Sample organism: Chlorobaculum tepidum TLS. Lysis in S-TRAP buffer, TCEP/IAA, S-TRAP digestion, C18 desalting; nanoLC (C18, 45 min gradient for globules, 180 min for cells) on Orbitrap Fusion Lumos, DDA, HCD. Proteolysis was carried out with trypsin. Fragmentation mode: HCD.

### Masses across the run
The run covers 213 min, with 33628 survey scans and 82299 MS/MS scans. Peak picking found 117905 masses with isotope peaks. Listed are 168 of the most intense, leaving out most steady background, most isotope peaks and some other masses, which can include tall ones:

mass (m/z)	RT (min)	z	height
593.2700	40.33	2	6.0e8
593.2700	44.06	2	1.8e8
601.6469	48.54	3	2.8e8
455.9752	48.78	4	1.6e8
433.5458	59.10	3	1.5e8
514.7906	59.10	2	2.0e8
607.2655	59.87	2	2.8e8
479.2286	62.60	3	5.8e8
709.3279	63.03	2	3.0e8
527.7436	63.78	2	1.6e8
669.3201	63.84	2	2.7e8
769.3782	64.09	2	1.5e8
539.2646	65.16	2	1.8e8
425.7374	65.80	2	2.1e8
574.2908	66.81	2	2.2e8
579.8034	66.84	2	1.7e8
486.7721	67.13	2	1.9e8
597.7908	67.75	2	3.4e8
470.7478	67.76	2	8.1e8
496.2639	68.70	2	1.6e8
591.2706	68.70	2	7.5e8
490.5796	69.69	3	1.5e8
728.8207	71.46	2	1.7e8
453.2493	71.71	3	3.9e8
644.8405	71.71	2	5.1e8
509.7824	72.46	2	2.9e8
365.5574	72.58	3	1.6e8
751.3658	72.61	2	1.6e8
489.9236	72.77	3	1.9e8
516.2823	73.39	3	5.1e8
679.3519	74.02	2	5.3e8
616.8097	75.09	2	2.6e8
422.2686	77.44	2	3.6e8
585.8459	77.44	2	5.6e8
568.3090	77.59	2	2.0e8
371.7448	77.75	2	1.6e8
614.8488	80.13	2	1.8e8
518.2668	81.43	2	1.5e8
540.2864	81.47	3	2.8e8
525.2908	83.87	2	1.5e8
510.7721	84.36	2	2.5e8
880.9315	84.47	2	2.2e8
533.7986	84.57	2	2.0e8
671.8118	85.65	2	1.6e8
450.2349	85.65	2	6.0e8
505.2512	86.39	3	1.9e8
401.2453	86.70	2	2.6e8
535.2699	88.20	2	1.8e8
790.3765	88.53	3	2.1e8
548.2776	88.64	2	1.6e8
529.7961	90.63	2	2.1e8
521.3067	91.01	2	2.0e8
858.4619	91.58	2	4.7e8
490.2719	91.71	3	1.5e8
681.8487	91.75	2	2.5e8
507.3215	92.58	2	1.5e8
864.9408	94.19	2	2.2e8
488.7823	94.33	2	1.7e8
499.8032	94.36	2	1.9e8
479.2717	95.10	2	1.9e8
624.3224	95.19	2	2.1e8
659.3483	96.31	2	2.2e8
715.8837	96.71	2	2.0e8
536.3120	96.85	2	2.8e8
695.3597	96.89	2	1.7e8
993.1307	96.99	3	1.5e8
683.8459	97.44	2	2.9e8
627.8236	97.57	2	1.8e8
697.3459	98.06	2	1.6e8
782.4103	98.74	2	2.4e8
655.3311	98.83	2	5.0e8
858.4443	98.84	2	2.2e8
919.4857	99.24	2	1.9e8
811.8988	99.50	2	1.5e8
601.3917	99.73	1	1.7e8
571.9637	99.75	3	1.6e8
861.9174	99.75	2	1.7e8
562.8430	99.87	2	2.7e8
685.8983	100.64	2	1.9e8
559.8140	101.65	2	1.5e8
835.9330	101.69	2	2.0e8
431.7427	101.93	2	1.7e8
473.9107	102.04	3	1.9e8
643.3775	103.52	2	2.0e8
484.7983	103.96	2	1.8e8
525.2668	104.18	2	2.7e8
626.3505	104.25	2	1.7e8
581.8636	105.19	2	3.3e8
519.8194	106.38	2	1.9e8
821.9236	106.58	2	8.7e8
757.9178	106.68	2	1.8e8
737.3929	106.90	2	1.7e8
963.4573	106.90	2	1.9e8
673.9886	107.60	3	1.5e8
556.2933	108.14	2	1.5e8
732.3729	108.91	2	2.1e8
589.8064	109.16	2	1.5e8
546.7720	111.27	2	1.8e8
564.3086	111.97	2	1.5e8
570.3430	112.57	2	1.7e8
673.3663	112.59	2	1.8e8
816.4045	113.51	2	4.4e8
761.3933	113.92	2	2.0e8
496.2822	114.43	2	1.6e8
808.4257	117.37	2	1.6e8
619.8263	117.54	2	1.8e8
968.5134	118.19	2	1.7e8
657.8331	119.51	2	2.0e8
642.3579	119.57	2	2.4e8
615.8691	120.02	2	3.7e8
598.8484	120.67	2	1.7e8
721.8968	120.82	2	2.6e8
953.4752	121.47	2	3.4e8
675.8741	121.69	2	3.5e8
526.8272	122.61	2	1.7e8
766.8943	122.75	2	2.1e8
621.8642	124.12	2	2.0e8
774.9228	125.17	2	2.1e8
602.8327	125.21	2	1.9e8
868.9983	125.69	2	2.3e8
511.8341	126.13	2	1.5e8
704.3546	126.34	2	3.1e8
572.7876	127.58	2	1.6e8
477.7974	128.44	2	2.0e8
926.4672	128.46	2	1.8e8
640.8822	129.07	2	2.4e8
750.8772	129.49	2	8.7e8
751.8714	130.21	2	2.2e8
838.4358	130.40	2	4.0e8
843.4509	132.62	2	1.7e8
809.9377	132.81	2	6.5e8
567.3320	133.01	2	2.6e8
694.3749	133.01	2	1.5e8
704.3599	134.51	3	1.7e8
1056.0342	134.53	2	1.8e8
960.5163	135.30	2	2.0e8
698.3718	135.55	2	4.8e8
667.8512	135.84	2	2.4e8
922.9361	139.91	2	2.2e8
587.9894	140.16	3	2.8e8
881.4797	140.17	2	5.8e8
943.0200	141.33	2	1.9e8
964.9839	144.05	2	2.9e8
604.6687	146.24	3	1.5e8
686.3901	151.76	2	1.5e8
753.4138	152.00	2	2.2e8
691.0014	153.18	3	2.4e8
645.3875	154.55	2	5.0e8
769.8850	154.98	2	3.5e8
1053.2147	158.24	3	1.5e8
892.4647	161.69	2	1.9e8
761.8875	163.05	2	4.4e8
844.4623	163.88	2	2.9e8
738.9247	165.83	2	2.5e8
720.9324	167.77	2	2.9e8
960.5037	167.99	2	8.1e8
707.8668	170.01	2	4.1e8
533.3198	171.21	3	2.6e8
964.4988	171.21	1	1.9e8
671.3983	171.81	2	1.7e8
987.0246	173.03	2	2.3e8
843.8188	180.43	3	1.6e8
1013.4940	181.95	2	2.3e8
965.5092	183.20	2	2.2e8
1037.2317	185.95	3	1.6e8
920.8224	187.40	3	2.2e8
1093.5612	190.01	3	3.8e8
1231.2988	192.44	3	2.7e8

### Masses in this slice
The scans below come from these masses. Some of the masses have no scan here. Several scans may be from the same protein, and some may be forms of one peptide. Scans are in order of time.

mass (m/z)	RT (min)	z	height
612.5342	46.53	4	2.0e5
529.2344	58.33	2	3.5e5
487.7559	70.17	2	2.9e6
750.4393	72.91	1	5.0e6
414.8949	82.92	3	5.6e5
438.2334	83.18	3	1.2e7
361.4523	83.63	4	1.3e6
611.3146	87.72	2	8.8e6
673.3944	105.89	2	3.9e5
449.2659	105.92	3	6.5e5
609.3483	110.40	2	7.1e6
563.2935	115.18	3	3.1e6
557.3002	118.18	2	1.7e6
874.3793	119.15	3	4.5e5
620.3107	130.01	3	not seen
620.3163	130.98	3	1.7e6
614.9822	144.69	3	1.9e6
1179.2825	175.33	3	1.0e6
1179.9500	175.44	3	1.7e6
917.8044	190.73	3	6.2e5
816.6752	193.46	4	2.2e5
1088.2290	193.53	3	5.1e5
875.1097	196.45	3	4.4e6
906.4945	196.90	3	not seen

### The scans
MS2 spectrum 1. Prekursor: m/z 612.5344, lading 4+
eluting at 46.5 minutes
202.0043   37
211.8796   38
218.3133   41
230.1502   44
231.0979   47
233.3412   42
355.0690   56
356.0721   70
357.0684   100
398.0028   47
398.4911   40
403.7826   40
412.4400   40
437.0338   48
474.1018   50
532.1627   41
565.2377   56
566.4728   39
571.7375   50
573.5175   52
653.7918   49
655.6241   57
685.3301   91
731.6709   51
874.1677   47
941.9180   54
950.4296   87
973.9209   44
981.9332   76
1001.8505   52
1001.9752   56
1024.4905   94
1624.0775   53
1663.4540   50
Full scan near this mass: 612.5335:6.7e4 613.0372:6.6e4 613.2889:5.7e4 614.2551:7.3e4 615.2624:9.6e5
Peak assignments: 685.3301 (y5), 981.9332 (y17++), 1024.4905 (y8)
Match: ASPTKPGNAM(+15.99)SNNHPQNPYYSR
P(correct): 0.60

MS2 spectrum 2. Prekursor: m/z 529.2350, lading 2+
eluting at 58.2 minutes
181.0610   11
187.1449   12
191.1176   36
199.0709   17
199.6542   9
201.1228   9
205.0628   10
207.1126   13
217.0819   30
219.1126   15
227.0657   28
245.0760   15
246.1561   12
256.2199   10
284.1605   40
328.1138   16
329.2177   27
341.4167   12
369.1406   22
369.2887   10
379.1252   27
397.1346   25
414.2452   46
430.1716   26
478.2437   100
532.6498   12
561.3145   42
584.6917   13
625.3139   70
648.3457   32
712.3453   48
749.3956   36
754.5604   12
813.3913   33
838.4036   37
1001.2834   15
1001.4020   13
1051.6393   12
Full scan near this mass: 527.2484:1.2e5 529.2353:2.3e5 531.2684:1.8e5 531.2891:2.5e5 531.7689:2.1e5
Peak assignments: 217.0819 (a2), 227.0657 (b2-H2O), 245.0760 (b2), 328.1138 (b3-H2O), 414.2452 (y4-CH4SO), 478.2437 (y4), 561.3145 (y5-CH4SO), 625.3139 (y5), 648.3457 (y6-CH4SO), 712.3453 (y6), 749.3956 (y7-CH4SO), 813.3913 (y7)
Match: EDTSFGM(+15.99)VR
P(correct): 0.99

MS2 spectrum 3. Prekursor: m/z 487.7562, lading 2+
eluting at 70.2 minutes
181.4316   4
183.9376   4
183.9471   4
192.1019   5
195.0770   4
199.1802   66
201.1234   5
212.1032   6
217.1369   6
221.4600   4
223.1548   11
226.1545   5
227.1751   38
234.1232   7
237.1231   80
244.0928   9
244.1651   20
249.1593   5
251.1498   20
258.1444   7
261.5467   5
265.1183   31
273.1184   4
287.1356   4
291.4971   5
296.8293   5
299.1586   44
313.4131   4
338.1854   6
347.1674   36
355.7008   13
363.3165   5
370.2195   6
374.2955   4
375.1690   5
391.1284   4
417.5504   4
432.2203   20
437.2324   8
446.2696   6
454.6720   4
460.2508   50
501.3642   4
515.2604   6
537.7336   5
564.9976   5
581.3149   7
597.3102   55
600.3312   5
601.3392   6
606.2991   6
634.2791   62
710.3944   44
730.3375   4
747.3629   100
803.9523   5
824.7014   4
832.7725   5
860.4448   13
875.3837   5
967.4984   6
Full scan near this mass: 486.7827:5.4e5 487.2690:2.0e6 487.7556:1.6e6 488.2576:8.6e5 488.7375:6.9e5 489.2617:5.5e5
Peak assignments: 237.1231 (a2), 265.1183 (b2), 273.1184 (y2-NH3), 299.1586 (y5++), 347.1674 (y3), 355.7008 (y6++), 437.2324 (y7++), 460.2508 (y4), 515.2604 (b4), 597.3102 (y5), 710.3944 (y6)
Match: TYLHIGDR
P(correct): 0.99

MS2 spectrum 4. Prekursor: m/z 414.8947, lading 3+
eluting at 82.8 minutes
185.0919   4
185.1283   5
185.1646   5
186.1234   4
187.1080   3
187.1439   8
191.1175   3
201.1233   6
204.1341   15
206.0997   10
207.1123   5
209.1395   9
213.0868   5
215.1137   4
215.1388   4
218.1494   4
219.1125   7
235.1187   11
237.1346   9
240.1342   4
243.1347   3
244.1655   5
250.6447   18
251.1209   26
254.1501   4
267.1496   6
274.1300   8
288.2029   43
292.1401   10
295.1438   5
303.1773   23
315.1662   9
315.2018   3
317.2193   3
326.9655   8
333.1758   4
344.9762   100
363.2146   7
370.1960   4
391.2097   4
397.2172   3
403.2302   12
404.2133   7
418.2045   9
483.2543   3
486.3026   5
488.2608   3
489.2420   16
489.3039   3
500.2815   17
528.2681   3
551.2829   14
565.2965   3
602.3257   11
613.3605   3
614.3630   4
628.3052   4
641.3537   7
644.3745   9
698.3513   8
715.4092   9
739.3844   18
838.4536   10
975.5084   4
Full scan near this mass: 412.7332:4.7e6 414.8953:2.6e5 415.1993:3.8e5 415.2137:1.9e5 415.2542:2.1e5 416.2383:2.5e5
Peak assignments: 303.1773 (y3), 370.1960 (y7++), 418.2045 (y4), 488.2608 (y9++), 489.2420 (y5), 528.2681 (y10-NH3++), 565.2965 (y11++), 602.3257 (y6), 613.3605 (a6), 641.3537 (b6), 739.3844 (y7), 838.4536 (y8), 975.5084 (y9)
Match: IGPHVHIADGAR
P(correct): 0.99

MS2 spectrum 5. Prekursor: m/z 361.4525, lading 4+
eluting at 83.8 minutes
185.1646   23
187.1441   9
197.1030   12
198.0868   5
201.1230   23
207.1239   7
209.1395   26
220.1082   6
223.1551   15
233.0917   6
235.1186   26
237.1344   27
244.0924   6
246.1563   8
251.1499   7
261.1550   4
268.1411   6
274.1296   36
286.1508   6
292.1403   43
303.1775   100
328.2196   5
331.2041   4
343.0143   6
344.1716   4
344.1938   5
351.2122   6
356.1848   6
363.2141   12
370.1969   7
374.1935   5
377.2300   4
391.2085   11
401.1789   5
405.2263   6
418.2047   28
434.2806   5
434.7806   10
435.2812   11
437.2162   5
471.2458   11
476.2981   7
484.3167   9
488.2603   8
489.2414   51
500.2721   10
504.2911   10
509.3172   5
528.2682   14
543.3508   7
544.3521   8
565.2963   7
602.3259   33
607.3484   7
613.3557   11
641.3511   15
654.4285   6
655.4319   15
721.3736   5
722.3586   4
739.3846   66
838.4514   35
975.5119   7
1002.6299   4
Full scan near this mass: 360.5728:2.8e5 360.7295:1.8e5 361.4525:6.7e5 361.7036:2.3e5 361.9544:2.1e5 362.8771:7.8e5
Relative to scan 4, the neutral mass is about 200.12 Da heavier. Shared peaks include scan 4's y5, y6, y7, y7++, y8, y9, y9++ and y11++.
Peak assignments: 201.1230 (b2), 207.1239 (internal-PH-CO), 209.1395 (internal-HV-CO), 223.1551 (internal-HI-CO), 235.1186 (internal-PH), 237.1344 (internal-HV), 244.0924 (internal-ADG), 246.1563 (y2), 251.1499 (internal-HI), 286.1508 (y3-NH3), 292.1403 (internal-GPH), 303.1775 (y3), 370.1969 (y7++), 374.1935 (internal-HVH), 391.2085 (internal-GPHV), 401.1789 (y4-NH3), 405.2263 (internal-IGPH), 418.2047 (y4), 437.2162 (internal-HIAD), 471.2458 (internal-PHVH), 488.2603 (y9++), 489.2414 (y5), 504.2911 (b10-H2O++), 528.2682 (y10-NH3++), 565.2963 (y11++), 602.3259 (y6), 721.3736 (y7-H2O), 722.3586 (y7-NH3), 739.3846 (y7), 838.4514 (y8), 975.5119 (y9)
Match: TVIGPHVHIADGAR
P(correct): 0.99

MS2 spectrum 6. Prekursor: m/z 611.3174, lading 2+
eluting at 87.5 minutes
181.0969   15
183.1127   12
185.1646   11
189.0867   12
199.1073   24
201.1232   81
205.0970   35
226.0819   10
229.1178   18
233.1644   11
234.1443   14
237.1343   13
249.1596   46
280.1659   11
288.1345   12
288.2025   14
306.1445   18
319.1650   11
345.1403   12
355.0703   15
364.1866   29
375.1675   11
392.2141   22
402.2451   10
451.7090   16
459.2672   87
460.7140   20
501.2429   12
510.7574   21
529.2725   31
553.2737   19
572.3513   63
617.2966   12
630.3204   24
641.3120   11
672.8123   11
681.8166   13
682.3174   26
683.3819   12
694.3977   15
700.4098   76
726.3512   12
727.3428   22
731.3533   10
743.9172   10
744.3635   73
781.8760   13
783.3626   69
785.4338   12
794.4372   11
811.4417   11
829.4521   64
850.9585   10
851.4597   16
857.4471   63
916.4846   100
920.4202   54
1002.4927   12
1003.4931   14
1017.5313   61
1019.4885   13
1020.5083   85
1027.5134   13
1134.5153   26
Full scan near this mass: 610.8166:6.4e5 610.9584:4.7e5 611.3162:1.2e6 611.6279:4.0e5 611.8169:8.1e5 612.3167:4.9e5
Peak assignments: 205.0970 (b2), 288.1345 (b3-H2O), 288.2025 (y2), 306.1445 (b3), 345.1403 (internal-SEQ), 375.1675 (b4-H2O), 402.2451 (y3), 459.2672 (y4), 572.3513 (y5), 683.3819 (y6-NH3), 700.4098 (y6), 811.4417 (y7-H2O), 829.4521 (y7), 916.4846 (y8), 1017.5313 (y9)
Match: GFTSEQLGNIR
P(correct): 0.99

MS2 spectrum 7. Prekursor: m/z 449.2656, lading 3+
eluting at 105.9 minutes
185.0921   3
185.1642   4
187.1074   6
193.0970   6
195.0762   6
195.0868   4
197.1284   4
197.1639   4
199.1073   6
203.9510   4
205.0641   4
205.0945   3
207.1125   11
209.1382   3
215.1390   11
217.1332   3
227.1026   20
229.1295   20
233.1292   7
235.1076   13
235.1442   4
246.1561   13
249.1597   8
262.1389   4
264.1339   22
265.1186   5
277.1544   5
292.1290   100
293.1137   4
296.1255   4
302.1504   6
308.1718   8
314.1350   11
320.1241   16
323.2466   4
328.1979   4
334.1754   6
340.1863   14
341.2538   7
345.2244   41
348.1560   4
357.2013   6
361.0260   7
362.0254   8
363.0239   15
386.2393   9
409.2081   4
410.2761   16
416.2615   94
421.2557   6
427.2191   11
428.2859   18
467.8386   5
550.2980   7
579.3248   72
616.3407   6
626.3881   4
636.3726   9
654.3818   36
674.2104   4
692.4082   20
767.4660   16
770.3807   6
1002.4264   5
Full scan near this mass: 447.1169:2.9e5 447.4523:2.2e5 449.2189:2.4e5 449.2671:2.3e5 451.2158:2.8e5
Peak assignments: 185.0921 (internal-SP), 199.1073 (internal-PE-CO), 207.1125 (internal-YA-CO), 227.1026 (internal-PE), 229.1295 (y2-NH3), 235.1076 (internal-YA), 246.1561 (y2), 249.1597 (internal-LY-CO), 277.1544 (internal-LY), 296.1255 (internal-SPE-H2O), 314.1350 (internal-SPE), 323.2466 (b3-H2O), 328.1979 (y3-NH3), 334.1754 (internal-YAV), 340.1863 (internal-PEL), 341.2538 (b3), 345.2244 (y3), 410.2761 (b4-H2O), 416.2615 (y4), 427.2191 (internal-LSPE), 428.2859 (b4), 579.3248 (y5), 626.3881 (a6), 636.3726 (b6-H2O), 654.3818 (b6), 692.4082 (y6), 767.4660 (b7)
Match: KVLSPELYAVAR
P(correct): 0.99

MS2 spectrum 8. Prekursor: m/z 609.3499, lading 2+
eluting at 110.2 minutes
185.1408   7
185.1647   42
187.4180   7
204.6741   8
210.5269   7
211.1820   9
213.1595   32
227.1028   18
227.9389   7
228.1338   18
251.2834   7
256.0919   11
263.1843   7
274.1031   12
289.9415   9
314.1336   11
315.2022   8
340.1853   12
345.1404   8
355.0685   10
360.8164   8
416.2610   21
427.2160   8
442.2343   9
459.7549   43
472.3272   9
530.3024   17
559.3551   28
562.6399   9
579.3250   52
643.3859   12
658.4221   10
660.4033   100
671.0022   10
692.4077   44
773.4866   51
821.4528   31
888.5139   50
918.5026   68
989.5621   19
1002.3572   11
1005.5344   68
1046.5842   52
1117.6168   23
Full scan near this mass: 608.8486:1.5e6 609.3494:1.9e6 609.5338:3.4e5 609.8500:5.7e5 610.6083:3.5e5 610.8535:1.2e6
Relative to scan 7, this peptide measures about 128.09 Da lighter. Recurring here: that scan's y4, y5 and y6. Moved by the same mass: that scan's b3 to 213.1595 (b2 here).
Peak assignments: 185.1647 (a2), 213.1595 (b2), 314.1336 (internal-SPE), 340.1853 (internal-PEL), 416.2610 (y4), 427.2160 (internal-LSPE), 459.7549 (y8++), 579.3250 (y5), 692.4077 (y6), 821.4528 (y7), 918.5026 (y8), 1005.5344 (y9)
Match: VLSPELYAVAR
P(correct): 0.99
Further peaks fit a co-eluting peptide: VAGTDITSAIIR [z=2] - 228.1338 (b3), 472.3272 (y4), 559.3551 (y5), 660.4033 (y6), 773.4866 (y7), 888.5139 (y8), 989.5621 (y9), 1046.5842 (y10), 1117.6168 (y11)

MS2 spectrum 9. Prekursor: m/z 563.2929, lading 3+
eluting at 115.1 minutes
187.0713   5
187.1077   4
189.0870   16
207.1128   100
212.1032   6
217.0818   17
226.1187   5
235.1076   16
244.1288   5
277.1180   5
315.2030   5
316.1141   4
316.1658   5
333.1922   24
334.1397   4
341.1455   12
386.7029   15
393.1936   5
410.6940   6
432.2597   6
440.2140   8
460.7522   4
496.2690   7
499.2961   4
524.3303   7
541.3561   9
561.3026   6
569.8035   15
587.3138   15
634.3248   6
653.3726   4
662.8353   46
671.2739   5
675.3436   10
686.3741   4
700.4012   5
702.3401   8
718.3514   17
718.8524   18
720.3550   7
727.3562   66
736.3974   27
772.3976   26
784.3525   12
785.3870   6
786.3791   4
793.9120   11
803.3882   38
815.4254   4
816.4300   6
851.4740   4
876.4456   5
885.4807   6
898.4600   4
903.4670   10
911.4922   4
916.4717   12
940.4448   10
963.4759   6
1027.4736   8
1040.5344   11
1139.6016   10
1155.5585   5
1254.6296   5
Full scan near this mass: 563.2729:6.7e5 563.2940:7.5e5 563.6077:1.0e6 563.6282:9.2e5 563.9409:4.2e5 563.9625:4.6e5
Peak assignments: 189.0870 (a2), 217.0818 (b2), 316.1658 (y2-NH3), 333.1922 (y2), 341.1455 (internal-PNE), 386.7029 (y6++), 393.1936 (b7-H2O++), 432.2597 (y3), 440.2140 (internal-DLPN), 561.3026 (y4), 675.3436 (y5), 736.3974 (y12++), 772.3976 (y6), 793.9120 (y13++), 803.3882 (b7), 885.4807 (y7), 898.4600 (b8-H2O), 916.4717 (b8)
Match: TDTTRLDLPNEVWK
P(correct): 0.99
Further peaks fit a co-eluting peptide: VSGVLDDFM(+15.99)K [z=2] - 187.1077 (b2), 244.1288 (b3), 671.2739 (y5), 784.3525 (y6), 940.4448 (y8), 1027.4736 (y9)

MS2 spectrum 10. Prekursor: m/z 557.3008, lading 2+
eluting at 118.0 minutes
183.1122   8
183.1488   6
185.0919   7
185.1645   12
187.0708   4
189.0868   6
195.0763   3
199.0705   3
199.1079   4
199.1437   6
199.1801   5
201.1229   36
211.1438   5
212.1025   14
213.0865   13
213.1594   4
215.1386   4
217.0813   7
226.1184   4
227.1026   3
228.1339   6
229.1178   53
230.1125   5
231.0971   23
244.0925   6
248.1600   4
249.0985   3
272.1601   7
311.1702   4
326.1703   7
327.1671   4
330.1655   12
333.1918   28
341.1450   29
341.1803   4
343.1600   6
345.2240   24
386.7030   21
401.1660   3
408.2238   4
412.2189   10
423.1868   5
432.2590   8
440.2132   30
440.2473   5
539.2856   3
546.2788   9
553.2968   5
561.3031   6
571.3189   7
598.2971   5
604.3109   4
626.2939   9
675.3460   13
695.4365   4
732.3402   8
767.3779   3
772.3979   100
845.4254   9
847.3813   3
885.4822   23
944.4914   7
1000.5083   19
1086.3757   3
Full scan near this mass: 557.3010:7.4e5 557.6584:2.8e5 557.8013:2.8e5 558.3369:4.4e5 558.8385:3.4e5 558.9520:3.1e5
Relative to scan 9, the neutral mass is about 574.27 Da lighter. The peaks in common include scan 9's y2, y3, y4, y5, y6, y6++ and y7. Shifted by that mass: that scan's b7 to 229.1178 (b2 here).
Peak assignments: 183.1488 (internal-LP-CO), 201.1229 (a2), 211.1438 (internal-LP), 212.1025 (internal-PN), 229.1178 (b2), 244.0925 (internal-NE), 326.1703 (internal-DLP), 333.1918 (y2), 341.1450 (internal-PNE), 343.1600 (internal-NEV), 386.7030 (y6++), 432.2590 (y3), 440.2132 (internal-DLPN), 553.2968 (b5), 561.3031 (y4), 626.2939 (internal-PNEVW), 675.3460 (y5), 772.3979 (y6), 885.4822 (y7), 1000.5083 (y8)
Match: LDLPNEVWK
P(correct): 0.99

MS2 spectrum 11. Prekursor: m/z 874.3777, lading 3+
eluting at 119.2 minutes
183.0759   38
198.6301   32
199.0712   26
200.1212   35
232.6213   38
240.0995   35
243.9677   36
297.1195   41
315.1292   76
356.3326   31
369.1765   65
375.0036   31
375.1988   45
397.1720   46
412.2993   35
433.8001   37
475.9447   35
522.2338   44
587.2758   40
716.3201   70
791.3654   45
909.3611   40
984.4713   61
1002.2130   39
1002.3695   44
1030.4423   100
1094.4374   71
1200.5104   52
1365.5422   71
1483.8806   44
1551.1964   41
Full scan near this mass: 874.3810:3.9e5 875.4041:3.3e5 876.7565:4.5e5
Peak assignments: no ion series assigned
Match: unknown

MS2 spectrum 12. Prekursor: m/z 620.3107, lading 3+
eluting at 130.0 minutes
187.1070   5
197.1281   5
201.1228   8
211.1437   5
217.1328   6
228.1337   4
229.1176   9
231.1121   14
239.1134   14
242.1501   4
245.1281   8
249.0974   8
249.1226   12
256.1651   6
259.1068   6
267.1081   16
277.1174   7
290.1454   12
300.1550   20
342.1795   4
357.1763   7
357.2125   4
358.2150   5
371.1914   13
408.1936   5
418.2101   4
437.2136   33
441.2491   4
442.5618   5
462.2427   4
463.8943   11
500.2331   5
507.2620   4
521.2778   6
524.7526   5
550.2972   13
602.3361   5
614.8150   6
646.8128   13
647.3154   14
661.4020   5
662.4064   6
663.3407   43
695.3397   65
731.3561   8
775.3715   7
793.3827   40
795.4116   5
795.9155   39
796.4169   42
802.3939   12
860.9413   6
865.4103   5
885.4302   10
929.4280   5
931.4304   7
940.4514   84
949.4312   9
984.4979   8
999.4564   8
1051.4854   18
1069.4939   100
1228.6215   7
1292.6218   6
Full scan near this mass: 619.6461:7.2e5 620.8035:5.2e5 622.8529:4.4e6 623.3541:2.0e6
Peak assignments: 256.1651 (b3), 300.1550 (y5-H2O++), 342.1795 (internal-PPF), 357.1763 (y7-H2O++), 371.1914 (b4), 441.2491 (internal-VPPF), 462.2427 (y4-H2O), 524.7526 (y10++), 614.8150 (y12-CH4SO++), 646.8128 (y12++), 647.3154 (y12++ iso1), 663.3407 (y13-CH4SO++), 695.3397 (y13++), 731.3561 (y7), 793.3827 (y15-H2O++), 802.3939 (y8), 885.4302 (y9-CH4SO), 949.4312 (y9), 984.4979 (y10-CH4SO), 1228.6215 (y12-CH4SO), 1292.6218 (y12)
Match: AALDVPPFVM(+15.99)AGGHASFR
P(correct): 0.90

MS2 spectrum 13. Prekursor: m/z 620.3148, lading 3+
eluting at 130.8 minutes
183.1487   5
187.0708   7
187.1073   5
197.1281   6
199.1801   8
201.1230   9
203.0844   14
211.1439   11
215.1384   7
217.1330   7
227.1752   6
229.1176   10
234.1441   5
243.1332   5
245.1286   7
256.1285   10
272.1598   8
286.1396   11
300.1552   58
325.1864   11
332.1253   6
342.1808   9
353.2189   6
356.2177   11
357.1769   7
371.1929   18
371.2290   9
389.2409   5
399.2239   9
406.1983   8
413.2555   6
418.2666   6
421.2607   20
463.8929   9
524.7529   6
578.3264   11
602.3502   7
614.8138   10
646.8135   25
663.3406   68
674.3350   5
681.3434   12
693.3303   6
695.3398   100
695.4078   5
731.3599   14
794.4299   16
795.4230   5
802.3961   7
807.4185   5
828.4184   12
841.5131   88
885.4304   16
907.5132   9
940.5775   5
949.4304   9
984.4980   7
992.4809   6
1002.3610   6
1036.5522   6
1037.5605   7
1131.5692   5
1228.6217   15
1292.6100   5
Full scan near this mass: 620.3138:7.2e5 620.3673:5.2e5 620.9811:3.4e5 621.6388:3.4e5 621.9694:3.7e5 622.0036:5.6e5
The same precursor as scan 12. Shared peaks include scan 12's b4, y7, y8, y9, y10++, y12, y12++ and y13++.
Peak assignments: 300.1552 (y5-H2O++), 342.1808 (internal-PPF), 357.1769 (y7-H2O++), 371.1929 (b4), 524.7529 (y10++), 614.8138 (y12-CH4SO++), 646.8135 (y12++), 663.3406 (y13-CH4SO++), 674.3350 (y6), 681.3434 (b14-H2O++), 695.3398 (y13++), 731.3599 (y7), 802.3961 (y8), 885.4304 (y9-CH4SO), 949.4304 (y9), 984.4980 (y10-CH4SO), 1131.5692 (y11-CH4SO), 1228.6217 (y12-CH4SO), 1292.6100 (y12)
Match: AALDVPPFVM(+15.99)AGGHASFR
P(correct): 0.90
Further peaks fit a co-eluting peptide: ADLVPNLVATVK [z=2] - 187.0708 (b2), 399.2239 (b4), 418.2666 (y4), 841.5131 (y8), 940.5775 (y9)

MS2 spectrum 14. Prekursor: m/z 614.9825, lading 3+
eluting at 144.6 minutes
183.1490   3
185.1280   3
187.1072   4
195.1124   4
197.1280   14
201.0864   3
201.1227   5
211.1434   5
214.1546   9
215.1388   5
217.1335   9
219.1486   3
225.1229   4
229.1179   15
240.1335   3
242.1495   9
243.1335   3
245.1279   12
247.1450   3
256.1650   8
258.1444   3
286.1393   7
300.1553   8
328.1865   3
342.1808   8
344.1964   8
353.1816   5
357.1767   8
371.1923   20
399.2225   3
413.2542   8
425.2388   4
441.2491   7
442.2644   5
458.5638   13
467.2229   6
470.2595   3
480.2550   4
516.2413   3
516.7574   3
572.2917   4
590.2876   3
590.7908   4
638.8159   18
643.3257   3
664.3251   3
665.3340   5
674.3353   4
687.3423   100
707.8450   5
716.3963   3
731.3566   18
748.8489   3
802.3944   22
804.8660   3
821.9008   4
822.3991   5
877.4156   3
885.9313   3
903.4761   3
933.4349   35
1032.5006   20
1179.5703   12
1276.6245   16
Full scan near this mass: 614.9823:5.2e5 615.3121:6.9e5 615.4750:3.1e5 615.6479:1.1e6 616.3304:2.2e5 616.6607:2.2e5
Relative to scan 12, the neutral mass is about 15.98 Da lighter. Shared peaks include that scan's b3, b4, y7 and y8. Moved by the same mass, divided by the ion's charge: that scan's y9 to 933.4349, y10++ to 516.7574, y12 to 1276.6245, y12++ to 638.8159, y13++ to 687.3423.
Peak assignments: 185.1280 (internal-AL), 195.1124 (internal-PP), 197.1280 (internal-VP), 201.1227 (internal-LD-CO), 217.1335 (internal-PF-CO), 219.1486 (internal-FV-CO), 229.1179 (internal-LD), 245.1279 (internal-PF), 247.1450 (internal-FV), 256.1650 (b3), 300.1553 (y5-H2O++), 328.1865 (internal-LDV), 342.1808 (internal-PPF), 344.1964 (internal-PFV), 353.1816 (b4-H2O), 357.1767 (y7-H2O++), 371.1923 (b4), 399.2225 (internal-ALDV), 425.2388 (internal-LDVP), 441.2491 (internal-VPPF), 442.2644 (a5), 467.2229 (y9++), 470.2595 (b5), 480.2550 (y4), 516.7574 (y10++), 572.2917 (internal-PPFVM), 590.2876 (y11++), 590.7908 (y11++ iso1), 638.8159 (y12++), 643.3257 (internal-PPFVMA), 674.3353 (y6), 687.3423 (y13++), 731.3566 (y7), 802.3944 (y8), 933.4349 (y9), 1032.5006 (y10), 1179.5703 (y11), 1276.6245 (y12)
Match: AALDVPPFVMAGGHASFR
P(correct): 0.99

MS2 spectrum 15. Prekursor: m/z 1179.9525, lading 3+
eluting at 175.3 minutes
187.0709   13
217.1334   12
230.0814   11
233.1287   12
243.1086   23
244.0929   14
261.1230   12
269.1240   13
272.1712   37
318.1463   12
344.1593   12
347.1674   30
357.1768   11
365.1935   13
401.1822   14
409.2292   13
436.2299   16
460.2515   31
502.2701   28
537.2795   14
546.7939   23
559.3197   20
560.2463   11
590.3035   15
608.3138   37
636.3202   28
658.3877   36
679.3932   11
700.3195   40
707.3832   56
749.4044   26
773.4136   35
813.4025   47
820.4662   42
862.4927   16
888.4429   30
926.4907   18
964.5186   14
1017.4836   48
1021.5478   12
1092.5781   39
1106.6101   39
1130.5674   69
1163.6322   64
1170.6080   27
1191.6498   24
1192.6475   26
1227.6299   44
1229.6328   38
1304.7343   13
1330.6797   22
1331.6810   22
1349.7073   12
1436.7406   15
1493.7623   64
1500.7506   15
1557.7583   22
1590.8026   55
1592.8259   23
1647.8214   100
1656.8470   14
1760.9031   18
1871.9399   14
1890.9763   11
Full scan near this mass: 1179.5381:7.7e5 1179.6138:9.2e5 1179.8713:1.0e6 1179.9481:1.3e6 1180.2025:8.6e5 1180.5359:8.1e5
Peak assignments: 187.0709 (internal-GE), 233.1287 (internal-PY-CO), 244.0929 (internal-GEG), 261.1230 (internal-PY), 318.1463 (internal-GPY), 347.1674 (y3), 357.1768 (internal-LGEG), 365.1935 (b3), 436.2299 (b4), 460.2515 (y4), 502.2701 (b11-H2O++), 537.2795 (b5), 546.7939 (b12++), 559.3197 (y5), 590.3035 (b6-H2O), 608.3138 (b6), 658.3877 (y6), 679.3932 (a7), 707.3832 (b7), 773.4136 (y7), 820.4662 (b8), 888.4429 (y8), 964.5186 (b10), 1017.4836 (y9), 1021.5478 (b11), 1092.5781 (b12), 1130.5674 (y10), 1191.6498 (b13), 1192.6475 (b13 iso1), 1229.6328 (y11), 1304.7343 (b14), 1330.6797 (y12), 1331.6810 (y12 iso1), 1590.8026 (y14), 1647.8214 (y15), 1760.9031 (y16), 1871.9399 (y17-H2O)
Match: NIHATAVIGSGAVLGEGVEIGPYTVIEDDVVIGDR at M+2
P(correct): 0.99

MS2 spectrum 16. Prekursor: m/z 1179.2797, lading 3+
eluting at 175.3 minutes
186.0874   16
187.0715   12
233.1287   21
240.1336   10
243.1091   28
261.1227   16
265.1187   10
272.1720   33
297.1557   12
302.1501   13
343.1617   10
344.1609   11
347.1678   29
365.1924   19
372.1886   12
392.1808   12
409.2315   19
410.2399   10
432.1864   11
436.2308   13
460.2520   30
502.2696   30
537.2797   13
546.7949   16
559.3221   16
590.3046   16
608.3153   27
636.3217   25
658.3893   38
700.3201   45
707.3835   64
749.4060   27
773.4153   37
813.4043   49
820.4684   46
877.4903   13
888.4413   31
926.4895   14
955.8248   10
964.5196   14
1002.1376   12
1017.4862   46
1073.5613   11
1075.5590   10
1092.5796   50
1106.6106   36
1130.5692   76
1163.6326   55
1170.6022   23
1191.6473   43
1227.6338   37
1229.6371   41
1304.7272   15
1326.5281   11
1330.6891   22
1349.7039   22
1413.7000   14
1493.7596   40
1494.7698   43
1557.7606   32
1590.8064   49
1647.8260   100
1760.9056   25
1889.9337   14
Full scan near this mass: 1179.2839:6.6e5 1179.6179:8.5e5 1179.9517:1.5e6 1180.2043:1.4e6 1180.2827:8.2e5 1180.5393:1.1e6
Peak assignments: 187.0715 (internal-GE), 233.1287 (internal-PY-CO), 261.1227 (internal-PY), 265.1187 (internal-YT), 343.1617 (internal-GEGV), 347.1678 (y3), 365.1924 (b3), 436.2308 (b4), 460.2520 (y4), 502.2696 (b11-H2O++), 537.2797 (b5), 546.7949 (b12++), 559.3221 (y5), 590.3046 (b6-H2O), 608.3153 (b6), 658.3893 (y6), 707.3835 (b7), 773.4153 (y7), 820.4684 (b8), 877.4903 (b9), 888.4413 (y8), 964.5196 (b10), 1017.4862 (y9), 1075.5590 (b12-NH3), 1092.5796 (b12), 1130.5692 (y10), 1191.6473 (b13), 1229.6371 (y11), 1304.7272 (b14), 1330.6891 (y12), 1493.7596 (y13), 1494.7698 (y13 iso1), 1590.8064 (y14), 1647.8260 (y15), 1760.9056 (y16)
Match: NIHATAVIGSGAVLGEGVEIGPYTVIEDDVVIGDR
P(correct): 0.99
Further peaks fit a co-eluting peptide: GQGAYM(+15.99)TDVDGNTYLDYVGSWGPFILGSM(+15.99)HPR [z=3] - 186.0874 (b2), 243.1091 (b3), 272.1720 (y2), 409.2315 (y3), 700.3201 (y6), 813.4043 (y7), 926.4895 (y8), 1073.5613 (y9), 1170.6022 (y10), 1227.6338 (y11), 1326.5281 (b13), 1557.7606 (y14)

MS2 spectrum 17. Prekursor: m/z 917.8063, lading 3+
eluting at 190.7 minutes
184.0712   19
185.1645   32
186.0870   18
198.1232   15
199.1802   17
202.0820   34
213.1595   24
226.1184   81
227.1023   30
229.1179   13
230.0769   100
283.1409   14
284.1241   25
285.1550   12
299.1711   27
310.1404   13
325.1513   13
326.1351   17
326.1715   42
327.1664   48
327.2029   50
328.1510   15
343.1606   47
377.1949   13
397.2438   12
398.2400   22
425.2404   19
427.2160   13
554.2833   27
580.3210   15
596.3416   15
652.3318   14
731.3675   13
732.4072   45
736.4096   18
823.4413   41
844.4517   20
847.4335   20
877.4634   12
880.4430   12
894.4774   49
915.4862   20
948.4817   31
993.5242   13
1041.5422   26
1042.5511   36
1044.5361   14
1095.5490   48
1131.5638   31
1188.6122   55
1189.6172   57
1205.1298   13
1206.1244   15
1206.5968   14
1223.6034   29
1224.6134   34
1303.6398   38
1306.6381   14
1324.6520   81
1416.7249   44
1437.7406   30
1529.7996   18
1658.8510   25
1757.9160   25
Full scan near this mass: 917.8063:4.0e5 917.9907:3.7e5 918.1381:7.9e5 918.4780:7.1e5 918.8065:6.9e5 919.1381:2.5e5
Peak assignments: 202.0820 (a2), 230.0769 (b2), 310.1404 (internal-TPE-H2O), 325.1513 (b3-H2O), 326.1351 (b3-NH3), 326.1715 (internal-DLP), 327.1664 (internal-PQT), 328.1510 (internal-TPE), 343.1606 (b3), 425.2404 (internal-PEVV), 427.2160 (internal-TPEV), 554.2833 (internal-PEVVE), 580.3210 (y4), 652.3318 (internal-PQTPEV), 736.4096 (y6), 823.4413 (y7), 894.4774 (y8), 993.5242 (y17++), 1041.5422 (y9), 1188.6122 (y10), 1189.6172 (y10 iso1), 1205.1298 (y21++), 1303.6398 (y11), 1416.7249 (y12), 1529.7996 (y13), 1658.8510 (y14), 1757.9160 (y15)
Match: NDLPQTPEVVEILDFFASGVYNRK
P(correct): 0.99
Further peaks fit a co-eluting peptide: ILEEDPDTPGSLGIAISEAIEQAVER [z=3] - 731.3675 (y6), 844.4517 (y7), 915.4862 (y8), 1044.5361 (y9), 1131.5638 (y10)

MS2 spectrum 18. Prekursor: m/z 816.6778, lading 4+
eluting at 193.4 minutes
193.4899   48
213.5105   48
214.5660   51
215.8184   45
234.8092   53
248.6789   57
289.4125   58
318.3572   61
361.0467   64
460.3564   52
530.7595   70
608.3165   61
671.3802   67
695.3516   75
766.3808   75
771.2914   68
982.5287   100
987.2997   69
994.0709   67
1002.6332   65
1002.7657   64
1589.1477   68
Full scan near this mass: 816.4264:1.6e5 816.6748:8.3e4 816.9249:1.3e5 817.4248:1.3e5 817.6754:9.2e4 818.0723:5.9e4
Peak assignments: 530.7595 (y9++), 608.3165 (y5), 695.3516 (y6), 766.3808 (y7), 982.5287 (b9)
Match: ALEAVRNDLPQTPEVVEILDFFASGVYNR at M+1
P(correct): 0.60

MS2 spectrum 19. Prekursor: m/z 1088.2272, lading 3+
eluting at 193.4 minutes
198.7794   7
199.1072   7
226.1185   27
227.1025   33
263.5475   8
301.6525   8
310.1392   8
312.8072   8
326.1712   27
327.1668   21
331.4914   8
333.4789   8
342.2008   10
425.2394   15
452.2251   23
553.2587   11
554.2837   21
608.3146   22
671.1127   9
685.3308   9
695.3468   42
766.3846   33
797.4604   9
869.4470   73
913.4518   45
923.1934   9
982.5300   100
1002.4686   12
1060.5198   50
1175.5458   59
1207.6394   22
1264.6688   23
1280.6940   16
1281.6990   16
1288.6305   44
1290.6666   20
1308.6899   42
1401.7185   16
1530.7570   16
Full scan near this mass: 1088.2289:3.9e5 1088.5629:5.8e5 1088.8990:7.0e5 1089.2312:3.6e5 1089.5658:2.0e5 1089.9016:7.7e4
Peak assignments: 199.1072 (internal-TP), 226.1185 (internal-PQ), 227.1025 (internal-PE), 326.1712 (internal-DLP), 327.1668 (internal-PQT), 342.2008 (internal-VEI), 425.2394 (internal-PEVV), 452.2251 (y3), 553.2587 (internal-PQTPE), 554.2837 (internal-PEVVE), 608.3146 (y5), 695.3468 (y6), 766.3846 (y7), 869.4470 (b8), 913.4518 (y8), 982.5300 (b9), 1060.5198 (y9), 1175.5458 (y10), 1207.6394 (b11), 1280.6940 (a12), 1281.6990 (a12 iso1), 1288.6305 (y11), 1308.6899 (b12), 1401.7185 (y12), 1530.7570 (y13)
Match: ALEAVRNDLPQTPEVVEILDFFASGVYNR
P(correct): 0.99

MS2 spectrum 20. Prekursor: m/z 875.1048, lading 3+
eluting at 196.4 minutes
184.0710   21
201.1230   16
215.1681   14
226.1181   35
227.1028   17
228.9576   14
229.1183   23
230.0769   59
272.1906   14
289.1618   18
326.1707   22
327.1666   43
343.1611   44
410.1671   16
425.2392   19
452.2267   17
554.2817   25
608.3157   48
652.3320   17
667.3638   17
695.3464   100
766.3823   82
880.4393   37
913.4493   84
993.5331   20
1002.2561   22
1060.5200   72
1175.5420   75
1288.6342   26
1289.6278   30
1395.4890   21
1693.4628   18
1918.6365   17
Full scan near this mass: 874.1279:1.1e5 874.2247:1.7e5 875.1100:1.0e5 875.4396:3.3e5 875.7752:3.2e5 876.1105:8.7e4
Relative to scan 17, the neutral mass is about 128.10 Da lighter. Recurring here: scan 17's b2 and b3. Shifted by that mass: scan 17's y4 to 452.2267 (y3 here), y6 to 608.3157 (y5 here), y7 to 695.3464 (y6 here), y9 to 913.4493 (y8 here), y10 to 1060.5200 (y9 here).
Peak assignments: 201.1230 (internal-DL-CO), 226.1181 (internal-PQ), 227.1028 (internal-PE), 229.1183 (internal-DL), 230.0769 (b2), 289.1618 (y2), 326.1707 (internal-DLP), 327.1666 (internal-PQT), 343.1611 (b3), 425.2392 (internal-PEVV), 452.2267 (y3), 554.2817 (internal-PEVVE), 608.3157 (y5), 652.3320 (internal-PQTPEV), 667.3638 (internal-PEVVEI), 695.3464 (y6), 913.4493 (y8), 1060.5200 (y9), 1175.5420 (y10), 1288.6342 (y11), 1289.6278 (y11 iso1)
Match: NDLPQTPEVVEILDFFASGVYNR
P(correct): 0.99

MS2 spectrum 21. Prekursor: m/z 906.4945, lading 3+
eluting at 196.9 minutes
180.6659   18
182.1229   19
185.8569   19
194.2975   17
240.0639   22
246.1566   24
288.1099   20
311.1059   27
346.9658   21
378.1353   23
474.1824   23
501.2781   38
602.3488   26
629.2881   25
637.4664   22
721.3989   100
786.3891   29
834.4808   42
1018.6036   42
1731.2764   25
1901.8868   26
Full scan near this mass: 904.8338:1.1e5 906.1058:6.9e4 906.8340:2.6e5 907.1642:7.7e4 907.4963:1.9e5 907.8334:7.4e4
Peak assignments: 246.1566 (y2), 311.1059 (b2), 721.3989 (y7), 834.4808 (y8), 1018.6036 (y10)
Match: YM(+15.99)LPFEMFSIVLLVALLGAAYLAR
P(correct): 0.55

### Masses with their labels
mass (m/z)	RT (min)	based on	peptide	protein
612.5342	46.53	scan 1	ASPTKPGNAM(+15.99)SNNHPQNPYYSR (uncertain)	peptide-methionine (R)-S-oxide reductase (Q8KG65), if the peptide is right
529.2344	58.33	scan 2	EDTSFGM(+15.99)VR	peptide-methionine (R)-S-oxide reductase (Q8KG65)
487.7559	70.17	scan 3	TYLHIGDR	lpxA
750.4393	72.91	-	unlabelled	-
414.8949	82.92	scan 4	IGPHVHIADGAR	lpxA
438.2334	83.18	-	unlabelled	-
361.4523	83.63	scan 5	TVIGPHVHIADGAR	lpxA
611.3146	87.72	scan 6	GFTSEQLGNIR	lpxA
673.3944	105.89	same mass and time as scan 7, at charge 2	KVLSPELYAVAR	peptide-methionine (R)-S-oxide reductase (Q8KG65)
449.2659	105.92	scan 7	KVLSPELYAVAR	peptide-methionine (R)-S-oxide reductase (Q8KG65)
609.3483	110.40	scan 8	VLSPELYAVAR	peptide-methionine (R)-S-oxide reductase (Q8KG65)
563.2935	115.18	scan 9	TDTTRLDLPNEVWK	peptide-methionine (R)-S-oxide reductase (Q8KG65)
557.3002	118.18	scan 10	LDLPNEVWK	peptide-methionine (R)-S-oxide reductase (Q8KG65)
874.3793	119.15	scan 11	unlabelled	-
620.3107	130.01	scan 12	AALDVPPFVM(+15.99)AGGHASFR	lpxA
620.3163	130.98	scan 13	AALDVPPFVM(+15.99)AGGHASFR	lpxA
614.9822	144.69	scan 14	AALDVPPFVMAGGHASFR	lpxA
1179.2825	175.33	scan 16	NIHATAVIGSGAVLGEGVEIGPYTVIEDDVVIGDR	lpxA
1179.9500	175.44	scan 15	NIHATAVIGSGAVLGEGVEIGPYTVIEDDVVIGDR at M+2	lpxA
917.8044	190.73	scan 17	NDLPQTPEVVEILDFFASGVYNRK	lpxA
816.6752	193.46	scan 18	ALEAVRNDLPQTPEVVEILDFFASGVYNR at M+1 (uncertain)	lpxA, if the peptide is right
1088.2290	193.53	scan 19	ALEAVRNDLPQTPEVVEILDFFASGVYNR	lpxA
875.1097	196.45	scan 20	NDLPQTPEVVEILDFFASGVYNR	lpxA
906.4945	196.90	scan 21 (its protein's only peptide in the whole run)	YM(+15.99)LPFEMFSIVLLVALLGAAYLAR (uncertain)	ndhG, if the peptide is right (rests on one peptide)

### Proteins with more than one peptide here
- Scans 2, 7, 8, 9 and 10: 5 peptides of peptide-methionine (R)-S-oxide reductase (CT0103, Q8KG65). These scans cover residues 46-71 and 130-138 of its 185 residues. Scan 1 may belong here too.
- Scans 3, 4, 5, 6, 12, 13, 14, 15, 16, 17, 19 and 20: 9 peptides of Acyl-[acyl-carrier-protein]--UDP-N-acetylglucosamine O-acyltransferase (lpxA, Q8KAZ0). These scans cover residues 3-51, 78-85, 172-189, 202-212 and 228-257 of its 264 residues. Scan 18 may belong here too.